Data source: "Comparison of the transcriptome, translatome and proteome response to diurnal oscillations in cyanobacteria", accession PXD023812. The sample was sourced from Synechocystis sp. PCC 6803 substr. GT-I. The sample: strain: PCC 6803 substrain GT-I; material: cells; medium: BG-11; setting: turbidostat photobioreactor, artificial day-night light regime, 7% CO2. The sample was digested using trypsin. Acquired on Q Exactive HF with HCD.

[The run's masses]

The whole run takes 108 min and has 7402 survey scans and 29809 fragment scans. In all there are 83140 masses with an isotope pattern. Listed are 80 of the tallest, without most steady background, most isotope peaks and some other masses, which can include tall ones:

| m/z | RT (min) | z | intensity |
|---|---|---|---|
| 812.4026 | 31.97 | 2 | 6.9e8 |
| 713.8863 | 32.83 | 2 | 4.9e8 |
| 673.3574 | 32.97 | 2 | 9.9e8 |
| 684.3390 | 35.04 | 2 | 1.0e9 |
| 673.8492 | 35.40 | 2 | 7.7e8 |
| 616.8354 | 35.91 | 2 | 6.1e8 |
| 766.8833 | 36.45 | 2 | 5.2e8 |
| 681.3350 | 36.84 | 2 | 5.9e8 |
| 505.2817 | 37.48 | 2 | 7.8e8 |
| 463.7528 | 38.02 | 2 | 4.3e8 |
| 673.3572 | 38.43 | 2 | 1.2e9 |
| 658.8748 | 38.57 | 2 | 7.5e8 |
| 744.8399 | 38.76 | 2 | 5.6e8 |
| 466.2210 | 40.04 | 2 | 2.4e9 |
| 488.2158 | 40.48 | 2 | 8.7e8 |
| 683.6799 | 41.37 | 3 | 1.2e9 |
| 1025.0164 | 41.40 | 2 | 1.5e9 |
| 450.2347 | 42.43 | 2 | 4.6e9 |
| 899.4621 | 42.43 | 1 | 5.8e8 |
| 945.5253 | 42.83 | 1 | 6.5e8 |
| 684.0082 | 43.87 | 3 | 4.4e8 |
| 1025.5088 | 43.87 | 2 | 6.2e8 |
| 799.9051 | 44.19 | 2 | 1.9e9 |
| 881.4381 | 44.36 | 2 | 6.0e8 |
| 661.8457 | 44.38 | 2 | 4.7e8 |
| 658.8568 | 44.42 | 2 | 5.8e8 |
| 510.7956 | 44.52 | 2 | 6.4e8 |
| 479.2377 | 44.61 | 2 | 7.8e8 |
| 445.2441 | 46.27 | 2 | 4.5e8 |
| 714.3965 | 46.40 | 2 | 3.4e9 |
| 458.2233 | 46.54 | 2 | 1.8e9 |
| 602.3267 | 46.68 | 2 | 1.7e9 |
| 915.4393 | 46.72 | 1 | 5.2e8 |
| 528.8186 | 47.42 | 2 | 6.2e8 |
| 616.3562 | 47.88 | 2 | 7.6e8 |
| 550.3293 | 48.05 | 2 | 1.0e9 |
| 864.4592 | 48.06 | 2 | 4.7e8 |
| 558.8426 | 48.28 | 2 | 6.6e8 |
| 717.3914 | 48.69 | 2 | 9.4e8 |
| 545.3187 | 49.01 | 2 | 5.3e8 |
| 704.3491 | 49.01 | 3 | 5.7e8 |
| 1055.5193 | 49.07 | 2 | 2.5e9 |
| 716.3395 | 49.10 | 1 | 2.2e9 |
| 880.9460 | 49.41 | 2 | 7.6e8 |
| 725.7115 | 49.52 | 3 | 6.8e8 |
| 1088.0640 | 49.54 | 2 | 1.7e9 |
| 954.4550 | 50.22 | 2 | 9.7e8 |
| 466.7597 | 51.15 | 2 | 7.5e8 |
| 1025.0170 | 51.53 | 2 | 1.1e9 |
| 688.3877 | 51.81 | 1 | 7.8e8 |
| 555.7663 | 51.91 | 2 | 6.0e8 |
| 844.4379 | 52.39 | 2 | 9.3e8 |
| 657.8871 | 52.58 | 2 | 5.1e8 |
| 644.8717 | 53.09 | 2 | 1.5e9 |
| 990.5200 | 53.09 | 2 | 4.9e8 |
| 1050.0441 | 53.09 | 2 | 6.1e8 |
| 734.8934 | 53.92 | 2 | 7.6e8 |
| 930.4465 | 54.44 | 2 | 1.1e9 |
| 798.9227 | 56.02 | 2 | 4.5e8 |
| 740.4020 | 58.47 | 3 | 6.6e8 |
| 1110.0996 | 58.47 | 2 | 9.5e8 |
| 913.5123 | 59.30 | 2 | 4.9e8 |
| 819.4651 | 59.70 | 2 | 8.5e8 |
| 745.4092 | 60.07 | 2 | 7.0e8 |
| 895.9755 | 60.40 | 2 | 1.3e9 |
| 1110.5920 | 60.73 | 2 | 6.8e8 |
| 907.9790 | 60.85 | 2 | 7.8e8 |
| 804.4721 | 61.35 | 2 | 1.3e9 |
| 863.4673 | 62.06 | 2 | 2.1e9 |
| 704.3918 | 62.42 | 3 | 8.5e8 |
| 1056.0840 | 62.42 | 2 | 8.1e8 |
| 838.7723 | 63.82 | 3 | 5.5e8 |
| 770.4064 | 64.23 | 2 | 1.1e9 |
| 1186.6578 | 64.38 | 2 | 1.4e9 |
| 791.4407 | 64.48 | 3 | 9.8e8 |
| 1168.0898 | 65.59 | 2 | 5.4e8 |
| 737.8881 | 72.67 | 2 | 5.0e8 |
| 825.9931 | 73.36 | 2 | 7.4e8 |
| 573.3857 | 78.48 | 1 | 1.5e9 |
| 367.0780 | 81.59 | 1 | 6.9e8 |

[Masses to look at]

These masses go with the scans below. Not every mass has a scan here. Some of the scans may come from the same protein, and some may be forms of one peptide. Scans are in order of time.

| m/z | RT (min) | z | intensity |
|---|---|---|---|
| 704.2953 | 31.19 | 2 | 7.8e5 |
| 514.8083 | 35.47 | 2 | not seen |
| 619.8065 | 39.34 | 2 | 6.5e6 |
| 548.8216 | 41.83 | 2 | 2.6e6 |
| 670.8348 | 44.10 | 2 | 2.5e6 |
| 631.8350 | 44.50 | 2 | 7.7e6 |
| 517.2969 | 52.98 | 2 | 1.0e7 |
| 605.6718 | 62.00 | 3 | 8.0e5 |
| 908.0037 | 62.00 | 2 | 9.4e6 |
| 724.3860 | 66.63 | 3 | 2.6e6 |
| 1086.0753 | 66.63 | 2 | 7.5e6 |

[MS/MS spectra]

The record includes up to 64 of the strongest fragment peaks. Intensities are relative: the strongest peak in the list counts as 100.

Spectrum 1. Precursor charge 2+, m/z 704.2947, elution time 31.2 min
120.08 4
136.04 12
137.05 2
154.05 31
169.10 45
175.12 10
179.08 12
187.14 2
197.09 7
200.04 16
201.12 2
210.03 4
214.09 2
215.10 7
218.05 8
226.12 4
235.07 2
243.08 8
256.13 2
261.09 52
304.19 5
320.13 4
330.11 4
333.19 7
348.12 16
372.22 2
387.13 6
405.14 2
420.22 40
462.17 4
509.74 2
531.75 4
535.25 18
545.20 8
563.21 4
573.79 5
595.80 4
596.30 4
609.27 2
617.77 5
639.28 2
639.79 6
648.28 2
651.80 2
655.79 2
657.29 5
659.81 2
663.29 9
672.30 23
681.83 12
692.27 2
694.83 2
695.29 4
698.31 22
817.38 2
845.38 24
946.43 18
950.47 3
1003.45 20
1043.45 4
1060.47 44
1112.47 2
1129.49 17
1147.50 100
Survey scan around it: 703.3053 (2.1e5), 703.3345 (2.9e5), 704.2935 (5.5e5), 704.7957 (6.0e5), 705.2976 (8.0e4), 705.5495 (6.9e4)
Ions assigned: 175.12 (y1 +R), 333.19 (y3 +GT), 420.22 (y4 +S), 535.25 (y5 +D), 698.31 (y6 +Y), 845.38 (y7 +F), 946.43 (y8 +T), 1003.45 (y9 +G), 1060.47 (y10 +G), 1147.50 (y11 +S), 261.09 (b2 +(+26.02)-SM(+15.99)), 348.12 (b3 +S), 405.14 (b4 +G), 462.17 (b5 +G), 563.21 (b6 +T), 1129.49 (y11-H2O), 197.09 (b2-CH4SO), 243.08 (b2-H2O), 330.11 (b3-H2O), 387.13 (b4-H2O), 545.20 (b6-H2O), 692.27 (b7-H2O), 320.13 (a3), 672.30 (parent-CH4SO^2+), 695.29 (parent-H2O^2+), 235.07 (M(+15.99)S internal), 120.08 (imm F)
Top candidate: (+26.02)-SM(+15.99)SGGTFYDSGTR
P(correct): 85%
From: General secretion pathway protein G (hofG, P73704)

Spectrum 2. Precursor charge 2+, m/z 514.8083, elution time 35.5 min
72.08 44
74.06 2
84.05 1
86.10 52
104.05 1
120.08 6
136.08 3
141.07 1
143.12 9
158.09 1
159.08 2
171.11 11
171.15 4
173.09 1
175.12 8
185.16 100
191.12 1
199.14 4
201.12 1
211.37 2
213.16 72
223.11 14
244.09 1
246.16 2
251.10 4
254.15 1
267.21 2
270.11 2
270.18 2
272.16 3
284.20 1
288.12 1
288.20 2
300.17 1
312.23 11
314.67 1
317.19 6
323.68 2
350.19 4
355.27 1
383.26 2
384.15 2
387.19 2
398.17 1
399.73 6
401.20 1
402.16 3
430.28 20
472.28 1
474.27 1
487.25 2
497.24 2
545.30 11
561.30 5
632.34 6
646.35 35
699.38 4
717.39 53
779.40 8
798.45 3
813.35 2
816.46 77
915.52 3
Ions assigned: 175.12 (y1 +R), 246.16 (y2 +A), 317.19 (y3 +A), 430.28 (y4 +I), 545.30 (y5 +D), 646.35 (y6 +T), 323.68 (y6^2+), 717.39 (y7 +A), 816.46 (y8 +V), 915.52 (y9 +V), 213.16 (b2 +LV), 312.23 (b3 +V), 383.26 (b4 +A), 158.09 (y1-NH3), 300.17 (y3-NH3), 314.67 (y6-H2O^2+), 699.38 (y7-H2O), 350.19 (y7-H2O^2+), 798.45 (y8-H2O), 399.73 (y8-H2O^2+), 185.16 (a2), 355.27 (a4), 143.12 (VA-CO internal), 171.11 (VA internal), 171.15 (VV-CO internal), 173.09 (AT internal), 199.14 (VV internal), 254.15 (VAT-H2O internal), 270.11 (ATD-H2O internal), 270.18 (VVA internal), 272.16 (VAT internal), 288.12 (ATD internal), 387.19 (VATD internal), 401.20 (ATDI internal), 72.08 (imm V), 74.06 (imm T), 86.10 (imm L/I)
Top candidate: LVVATDIAAR
P(correct): 99%
From: RNA helicase CrhR (crhR, Q55804)
Probably co-isolated: SYFASGELR, charge 2, m/z 515.25; its peaks: 251.10 (b2), 288.20 (y2), 398.17 (b3), 474.27 (y4), 561.30 (y5), 632.34 (y6), 779.40 (y7)

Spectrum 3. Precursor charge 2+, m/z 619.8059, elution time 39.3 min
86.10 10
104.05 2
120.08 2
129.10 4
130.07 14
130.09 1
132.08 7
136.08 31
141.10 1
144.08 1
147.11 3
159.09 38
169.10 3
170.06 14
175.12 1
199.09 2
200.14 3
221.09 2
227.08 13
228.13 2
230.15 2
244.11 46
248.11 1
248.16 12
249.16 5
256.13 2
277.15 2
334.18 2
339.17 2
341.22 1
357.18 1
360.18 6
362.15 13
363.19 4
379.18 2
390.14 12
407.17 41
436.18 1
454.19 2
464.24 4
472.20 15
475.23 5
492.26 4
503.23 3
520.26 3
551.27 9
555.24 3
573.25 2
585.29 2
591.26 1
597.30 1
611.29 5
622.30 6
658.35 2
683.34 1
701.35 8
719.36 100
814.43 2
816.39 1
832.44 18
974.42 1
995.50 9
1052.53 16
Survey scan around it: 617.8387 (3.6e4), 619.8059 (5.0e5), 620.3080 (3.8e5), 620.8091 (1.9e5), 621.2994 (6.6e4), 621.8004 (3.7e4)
Ions assigned: 147.11 (y1 +K), 248.16 (y2 +T), 363.19 (y3 +D), 464.24 (y4 +T), 551.27 (y5 +S), 622.30 (y6 +A), 719.36 (y7 +P), 360.18 (y7^2+), 832.44 (y8 +L), 995.50 (y9 +Y), 1052.53 (y10 +G), 244.11 (b2 +WG), 407.17 (b3 +Y), 520.26 (b4 +L), 129.10 (y1-H2O), 130.09 (y1-NH3), 230.15 (y2-H2O), 701.35 (y7-H2O), 814.43 (y8-H2O), 379.18 (a3), 492.26 (a4), 611.29 (parent-NH3^2+), 141.10 (PA-CO internal), 169.10 (PA internal), 221.09 (GY internal), 249.16 (YL-CO internal), 256.13 (PAS internal), 277.15 (YL internal), 334.18 (GYL internal), 357.18 (PAST internal), 472.20 (PASTD internal), 573.25 (PASTDT internal), 86.10 (imm L/I), 136.08 (imm Y), 159.09 (imm W)
Top candidate: WGYLPASTDTK
P(correct): 99%
From: Nitrate/nitrite binding protein NrtA (nrtA, P73452)

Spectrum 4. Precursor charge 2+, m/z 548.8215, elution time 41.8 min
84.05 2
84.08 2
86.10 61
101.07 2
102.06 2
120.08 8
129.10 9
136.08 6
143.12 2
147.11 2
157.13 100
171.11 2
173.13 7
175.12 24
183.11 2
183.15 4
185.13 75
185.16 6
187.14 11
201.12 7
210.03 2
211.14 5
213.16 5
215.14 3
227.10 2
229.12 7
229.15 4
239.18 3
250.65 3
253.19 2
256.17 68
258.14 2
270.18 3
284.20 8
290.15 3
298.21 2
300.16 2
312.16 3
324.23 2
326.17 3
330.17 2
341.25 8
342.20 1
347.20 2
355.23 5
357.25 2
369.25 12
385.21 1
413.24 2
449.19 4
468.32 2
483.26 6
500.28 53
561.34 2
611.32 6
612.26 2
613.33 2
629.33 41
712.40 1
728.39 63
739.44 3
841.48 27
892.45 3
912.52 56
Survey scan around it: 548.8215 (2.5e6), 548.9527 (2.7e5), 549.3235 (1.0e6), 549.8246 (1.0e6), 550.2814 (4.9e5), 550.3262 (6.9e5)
Ions assigned: 175.12 (y1 +R), 290.15 (y2 +D), 500.28 (y4 +PI), 629.33 (y5 +E), 728.39 (y6 +V), 841.48 (y7 +L), 912.52 (y8 +A), 185.13 (b2 +AI), 256.17 (b3 +A), 369.25 (b4 +L), 468.32 (b5 +V), 483.26 (y4-NH3), 611.32 (y5-H2O), 157.13 (a2), 341.25 (a4), 183.15 (PI-CO internal), 185.16 (LV-CO internal), 201.12 (VE-CO internal), 211.14 (PI internal), 213.16 (LV internal), 227.10 (EP internal), 229.12 (VE internal), 284.20 (ALV internal), 298.21 (IAL internal), 326.17 (VEP internal), 342.20 (LVE internal), 413.24 (ALVE internal), 84.05 (imm E-H2O), 86.10 (imm L/I), 102.06 (imm E)
Top candidate: AIALVEPIDR
P(correct): 99%
From: RNA helicase CrhR (crhR, Q55804)

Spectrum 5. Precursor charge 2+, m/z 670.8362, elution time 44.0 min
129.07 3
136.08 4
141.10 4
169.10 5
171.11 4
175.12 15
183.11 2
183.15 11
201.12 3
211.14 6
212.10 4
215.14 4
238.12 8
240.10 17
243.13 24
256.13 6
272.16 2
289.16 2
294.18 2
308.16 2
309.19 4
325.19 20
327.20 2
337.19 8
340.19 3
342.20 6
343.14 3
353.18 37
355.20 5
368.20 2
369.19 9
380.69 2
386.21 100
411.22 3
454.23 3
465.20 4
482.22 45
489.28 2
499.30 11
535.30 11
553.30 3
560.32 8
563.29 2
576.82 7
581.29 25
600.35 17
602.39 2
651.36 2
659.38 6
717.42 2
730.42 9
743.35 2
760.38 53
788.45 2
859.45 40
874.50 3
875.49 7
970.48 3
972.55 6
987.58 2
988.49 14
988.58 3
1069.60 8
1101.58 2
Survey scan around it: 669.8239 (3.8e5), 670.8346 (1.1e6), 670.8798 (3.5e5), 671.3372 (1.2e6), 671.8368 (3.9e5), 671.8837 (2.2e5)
Ions assigned: 175.12 (y1 +R), 289.16 (y2 +N), 386.21 (y3 +P), 499.30 (y4 +I), 600.35 (y5 +T), 760.38 (y6 +C(+57.02)), 380.69 (y6^2+), 859.45 (y7 +V), 988.49 (y8 +E), 1101.58 (y9 +I), 240.10 (b2 +(-17.03)-QQ), 353.18 (b3 +I), 482.22 (b4 +E), 581.29 (b5 +V), 368.20 (y3-H2O), 369.19 (y3-NH3), 743.35 (y6-NH3), 970.48 (y8-H2O), 465.20 (b4-NH3), 563.29 (b5-H2O), 212.10 (a2), 325.19 (a3), 454.23 (a4), 553.30 (a5), 183.15 (IP-CO internal), 211.14 (IP internal), 215.14 (TI internal), 243.13 (IE internal), 342.20 (IEV internal)
Top candidate: (-17.03)-QQIEVC(+57.02)TIPNR
P(correct): 99%
From: RNA helicase CrhR (crhR, Q55804)

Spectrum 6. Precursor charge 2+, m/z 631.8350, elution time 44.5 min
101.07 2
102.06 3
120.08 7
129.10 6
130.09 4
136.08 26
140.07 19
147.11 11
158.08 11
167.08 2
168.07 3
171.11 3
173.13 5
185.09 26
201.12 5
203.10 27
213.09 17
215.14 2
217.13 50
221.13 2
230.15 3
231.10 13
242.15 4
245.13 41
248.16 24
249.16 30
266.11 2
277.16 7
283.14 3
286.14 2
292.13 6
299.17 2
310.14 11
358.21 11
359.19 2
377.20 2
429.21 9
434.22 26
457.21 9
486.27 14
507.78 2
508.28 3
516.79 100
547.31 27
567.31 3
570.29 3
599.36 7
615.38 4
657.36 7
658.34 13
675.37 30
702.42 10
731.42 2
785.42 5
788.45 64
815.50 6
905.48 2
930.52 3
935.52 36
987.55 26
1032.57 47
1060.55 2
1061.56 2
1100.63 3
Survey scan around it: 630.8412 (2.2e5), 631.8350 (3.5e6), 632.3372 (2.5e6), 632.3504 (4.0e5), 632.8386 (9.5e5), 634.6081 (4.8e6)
Ions assigned: 147.11 (y1 +K), 248.16 (y2 +T), 377.20 (y3 +E), 434.22 (y4 +G), 547.31 (y5 +I), 675.37 (y6 +Q), 788.45 (y7 +L), 935.52 (y8 +F), 1032.57 (y9 +P), 516.79 (y9^2+), 567.31 (y10^2+ +T), 231.10 (b2 +ET), 129.10 (y1-H2O), 130.09 (y1-NH3), 230.15 (y2-H2O), 359.19 (y3-H2O), 657.36 (y6-H2O), 658.34 (y6-NH3), 507.78 (y9-H2O^2+), 508.28 (y9-NH3^2+), 213.09 (b2-H2O), 310.14 (b3-H2O), 457.21 (b4-H2O), 570.29 (b5-H2O), 102.06 (a1), 203.10 (a2), 171.11 (IG internal), 217.13 (PF-CO internal), 242.15 (LQ internal), 245.13 (PF internal), 299.17 (QIG internal), 358.21 (PFL internal), 486.27 (PFLQ internal), 599.36 (PFLQI internal), 101.07 (imm Q), 120.08 (imm F)
Top candidate: ETPFLQIGETK
P(correct): 99%
From: Sll0069 protein (sll0069, Q55137)

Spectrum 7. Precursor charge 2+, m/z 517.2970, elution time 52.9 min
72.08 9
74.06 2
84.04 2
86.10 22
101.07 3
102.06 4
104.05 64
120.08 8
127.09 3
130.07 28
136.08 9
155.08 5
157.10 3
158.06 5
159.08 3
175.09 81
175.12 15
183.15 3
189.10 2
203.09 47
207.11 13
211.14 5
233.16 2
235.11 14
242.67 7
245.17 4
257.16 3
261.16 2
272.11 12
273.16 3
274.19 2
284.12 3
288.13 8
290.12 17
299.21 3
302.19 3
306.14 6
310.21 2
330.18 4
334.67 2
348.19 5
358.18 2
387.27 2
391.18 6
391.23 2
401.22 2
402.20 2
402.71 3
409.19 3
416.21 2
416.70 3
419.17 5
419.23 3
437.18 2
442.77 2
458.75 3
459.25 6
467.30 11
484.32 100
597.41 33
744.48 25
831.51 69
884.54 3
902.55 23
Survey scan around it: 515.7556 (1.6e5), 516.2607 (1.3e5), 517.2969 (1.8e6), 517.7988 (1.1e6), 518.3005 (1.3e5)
Ions assigned: 175.12 (y1 +R), 274.19 (y2 +V), 387.27 (y3 +L), 484.32 (y4 +P), 242.67 (y4^2+), 597.41 (y5 +L), 299.21 (y5^2+), 744.48 (y6 +F), 831.51 (y7 +S), 902.55 (y8 +A), 203.09 (b2 +MA), 290.12 (b3 +S), 437.18 (b4 +F), 257.16 (y2-NH3), 467.30 (y4-NH3), 884.54 (y8-H2O), 442.77 (y8-H2O^2+), 272.11 (b3-H2O), 419.17 (b4-H2O), 175.09 (a2), 409.19 (a4), 159.08 (AS internal), 183.15 (LP-CO internal), 207.11 (SF-CO internal), 211.14 (LP internal), 233.16 (FL-CO internal), 235.11 (SF internal), 261.16 (FL internal), 288.13 (ASF-H2O internal), 306.14 (ASF internal), 310.21 (PLV internal), 330.18 (SFL-H2O internal), 348.19 (SFL internal), 419.23 (ASFL internal), 72.08 (imm V), 86.10 (imm L/I), 104.05 (imm M), 120.08 (imm F)
Top candidate: MASFLPLVR
P(correct): 99%
From: RNA helicase CrhR (crhR, Q55804)

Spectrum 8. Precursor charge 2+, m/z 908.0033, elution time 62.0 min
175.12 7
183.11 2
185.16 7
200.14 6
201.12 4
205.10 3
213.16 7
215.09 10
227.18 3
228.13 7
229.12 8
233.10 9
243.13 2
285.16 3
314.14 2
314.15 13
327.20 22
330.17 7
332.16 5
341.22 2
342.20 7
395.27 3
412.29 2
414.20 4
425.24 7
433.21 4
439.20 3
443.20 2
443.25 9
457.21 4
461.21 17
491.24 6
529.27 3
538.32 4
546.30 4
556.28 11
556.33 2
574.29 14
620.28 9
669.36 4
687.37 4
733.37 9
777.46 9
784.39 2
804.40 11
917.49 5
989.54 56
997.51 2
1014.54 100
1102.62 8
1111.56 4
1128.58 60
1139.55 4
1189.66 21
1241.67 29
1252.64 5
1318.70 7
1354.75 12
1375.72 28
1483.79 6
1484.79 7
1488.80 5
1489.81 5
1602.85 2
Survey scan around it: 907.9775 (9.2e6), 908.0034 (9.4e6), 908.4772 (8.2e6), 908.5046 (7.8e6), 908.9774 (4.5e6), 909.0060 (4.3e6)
Ions assigned: 175.12 (y1 +R), 777.46 (y7), 989.54 (y9 +PD), 1102.62 (y10 +L), 1189.66 (y11 +S), 1318.70 (y12 +E), 1375.72 (y13 +G), 1488.80 (y14 +L), 1602.85 (y15 +N), 213.16 (b2 +LV), 327.20 (b3 +N), 185.16 (a2), 285.16 (NLG internal), 330.17 (ESL internal), 414.20 (NLGE internal), 1489.81 (y14 13C)
Top candidate: LVNLGESLPDYAIAALR
P(correct): 99%
From: Putative ORF1 (sll0175, Q55555)
Probably co-isolated: MTVELINPIAIEQGMR, charge 2, m/z 907.98; its peaks: 233.10 (b2), 332.16 (b3), 461.21 (b4), 491.24 (y4), 574.29 (b5), 620.28 (y5), 687.37 (b6), 733.37 (y6), 804.40 (y7), 917.49 (y8), 1014.54 (y9), 1128.58 (y10), 1241.67 (y11), 1354.75 (y12), 1483.79 (y13)

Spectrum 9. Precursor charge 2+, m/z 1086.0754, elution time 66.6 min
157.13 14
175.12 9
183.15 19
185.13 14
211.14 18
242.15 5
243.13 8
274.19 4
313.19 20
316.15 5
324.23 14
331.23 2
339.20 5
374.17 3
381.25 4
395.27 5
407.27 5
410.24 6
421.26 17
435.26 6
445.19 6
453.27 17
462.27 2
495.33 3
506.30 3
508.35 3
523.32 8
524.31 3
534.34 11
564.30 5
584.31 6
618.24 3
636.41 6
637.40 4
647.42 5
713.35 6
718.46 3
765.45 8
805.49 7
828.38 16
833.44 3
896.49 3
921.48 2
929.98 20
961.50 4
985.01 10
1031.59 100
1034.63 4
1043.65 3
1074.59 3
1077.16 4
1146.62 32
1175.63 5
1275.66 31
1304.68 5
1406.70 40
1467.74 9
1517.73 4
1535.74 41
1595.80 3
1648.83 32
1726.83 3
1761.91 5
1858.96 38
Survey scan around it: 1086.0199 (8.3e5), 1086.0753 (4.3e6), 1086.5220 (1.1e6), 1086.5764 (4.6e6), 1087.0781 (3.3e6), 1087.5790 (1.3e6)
Ions assigned: 175.12 (y1 +R), 274.19 (y2 +V), 421.26 (y3 +F), 534.34 (y4 +I), 647.42 (y5 +I), 718.46 (y6 +A), 805.49 (y7 +S), 1031.59 (y9 +PE), 1146.62 (y10 +D), 1275.66 (y11 +E), 1406.70 (y12 +M), 1535.74 (y13 +E), 1648.83 (y14 +L), 1761.91 (y15 +I), 1858.96 (y16 +P), 929.98 (y16^2+), 185.13 (b2 +AL), 313.19 (b3 +Q), 410.24 (b4 +P), 523.32 (b5 +I), 636.41 (b6 +L), 765.45 (b7 +E), 896.49 (b8 +M), 1517.73 (y13-H2O), 921.48 (y16-NH3^2+), 985.01 (y17-H2O^2+), 506.30 (b5-NH3), 157.13 (a2), 495.33 (a5), 183.15 (PI-CO internal), 211.14 (PI internal), 242.15 (LQ internal), 243.13 (LE internal), 324.23 (PIL internal), 339.20 (LQP internal), 374.17 (LEM internal), 453.27 (PILE internal), 584.31 (PILEM internal), 713.35 (PILEME internal)
Top candidate: ALQPILEMEDPESAIIFVR
P(correct): 99%
From: RNA helicase CrhR (crhR, Q55804)

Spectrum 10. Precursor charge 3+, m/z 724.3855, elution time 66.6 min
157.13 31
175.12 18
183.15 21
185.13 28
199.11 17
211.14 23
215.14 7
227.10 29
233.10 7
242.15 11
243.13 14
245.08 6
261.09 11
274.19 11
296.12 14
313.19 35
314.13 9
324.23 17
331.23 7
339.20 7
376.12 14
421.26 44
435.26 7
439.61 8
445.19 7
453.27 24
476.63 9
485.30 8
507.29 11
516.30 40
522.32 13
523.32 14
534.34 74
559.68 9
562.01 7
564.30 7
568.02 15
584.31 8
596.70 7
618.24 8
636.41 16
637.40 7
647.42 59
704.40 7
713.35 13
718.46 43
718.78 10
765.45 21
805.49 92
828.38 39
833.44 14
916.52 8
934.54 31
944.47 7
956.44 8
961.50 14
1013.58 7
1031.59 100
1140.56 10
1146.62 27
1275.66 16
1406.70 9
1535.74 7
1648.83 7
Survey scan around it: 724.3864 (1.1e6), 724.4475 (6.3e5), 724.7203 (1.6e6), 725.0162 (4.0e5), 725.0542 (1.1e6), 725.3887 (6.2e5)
The same neutral mass as scan 9, at another charge and at about the same time. Recurring here: scan 9's y6, y7, y9, y10, y11, y12, y13 and y14.
Ions assigned: 175.12 (y1 +R), 274.19 (y2 +V), 421.26 (y3 +F), 534.34 (y4 +I), 647.42 (y5 +I), 718.46 (y6 +A), 805.49 (y7 +S), 934.54 (y8 +E), 1031.59 (y9 +P), 516.30 (y9^2+), 1146.62 (y10 +D), 1275.66 (y11 +E), 1406.70 (y12 +M), 1535.74 (y13 +E), 1648.83 (y14 +L), 185.13 (b2 +AL), 313.19 (b3 +Q), 523.32 (b5 +PI), 636.41 (b6 +L), 765.45 (b7 +E), 1140.56 (b10 +MED), 916.52 (y8-H2O), 1013.58 (y9-H2O), 507.29 (y9-H2O^2+), 157.13 (a2), 183.15 (PI-CO internal), 199.11 (PE-CO internal), 211.14 (PI internal), 215.14 (LE-CO internal), 227.10 (PE internal), 233.10 (EM-CO internal), 242.15 (LQ internal), 243.13 (LE internal), 245.08 (ED internal), 261.09 (EM internal), 296.12 (PES-H2O internal), 314.13 (PES internal), 324.23 (PIL internal), 339.20 (LQP internal), 376.12 (MED internal), 453.27 (PILE internal), 584.31 (PILEM internal), 713.35 (PILEME internal)
Top candidate: ALQPILEMEDPESAIIFVR
P(correct): 99%
From: RNA helicase CrhR (crhR, Q55804)

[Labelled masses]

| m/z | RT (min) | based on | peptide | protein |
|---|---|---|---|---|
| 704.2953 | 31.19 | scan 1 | (+26.02)-SM(+15.99)SGGTFYDSGTR | hofG |
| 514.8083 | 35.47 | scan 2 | LVVATDIAAR | crhR |
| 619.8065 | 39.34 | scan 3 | WGYLPASTDTK | nrtA |
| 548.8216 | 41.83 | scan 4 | AIALVEPIDR | crhR |
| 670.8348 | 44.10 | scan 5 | (-17.03)-QQIEVC(+57.02)TIPNR | crhR |
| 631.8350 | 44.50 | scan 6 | ETPFLQIGETK | Sll0069 protein (Q55137) |
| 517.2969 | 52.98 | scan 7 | MASFLPLVR | crhR |
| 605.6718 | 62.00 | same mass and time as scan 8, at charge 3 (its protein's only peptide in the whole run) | LVNLGESLPDYAIAALR | Putative ORF1 (Q55555) (rests on one peptide) |
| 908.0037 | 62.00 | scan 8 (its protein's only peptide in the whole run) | LVNLGESLPDYAIAALR | Putative ORF1 (Q55555) (rests on one peptide) |
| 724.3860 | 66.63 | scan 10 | ALQPILEMEDPESAIIFVR | crhR |
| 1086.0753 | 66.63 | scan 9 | ALQPILEMEDPESAIIFVR | crhR |

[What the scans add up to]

- Scans 2, 4, 5, 7, 9 and 10: 5 peptides of RNA helicase CrhR (crhR, Q55804). These scans cover residues 235-253, 298-307, 345-354, 366-376 and 400-408 of its 492 residues.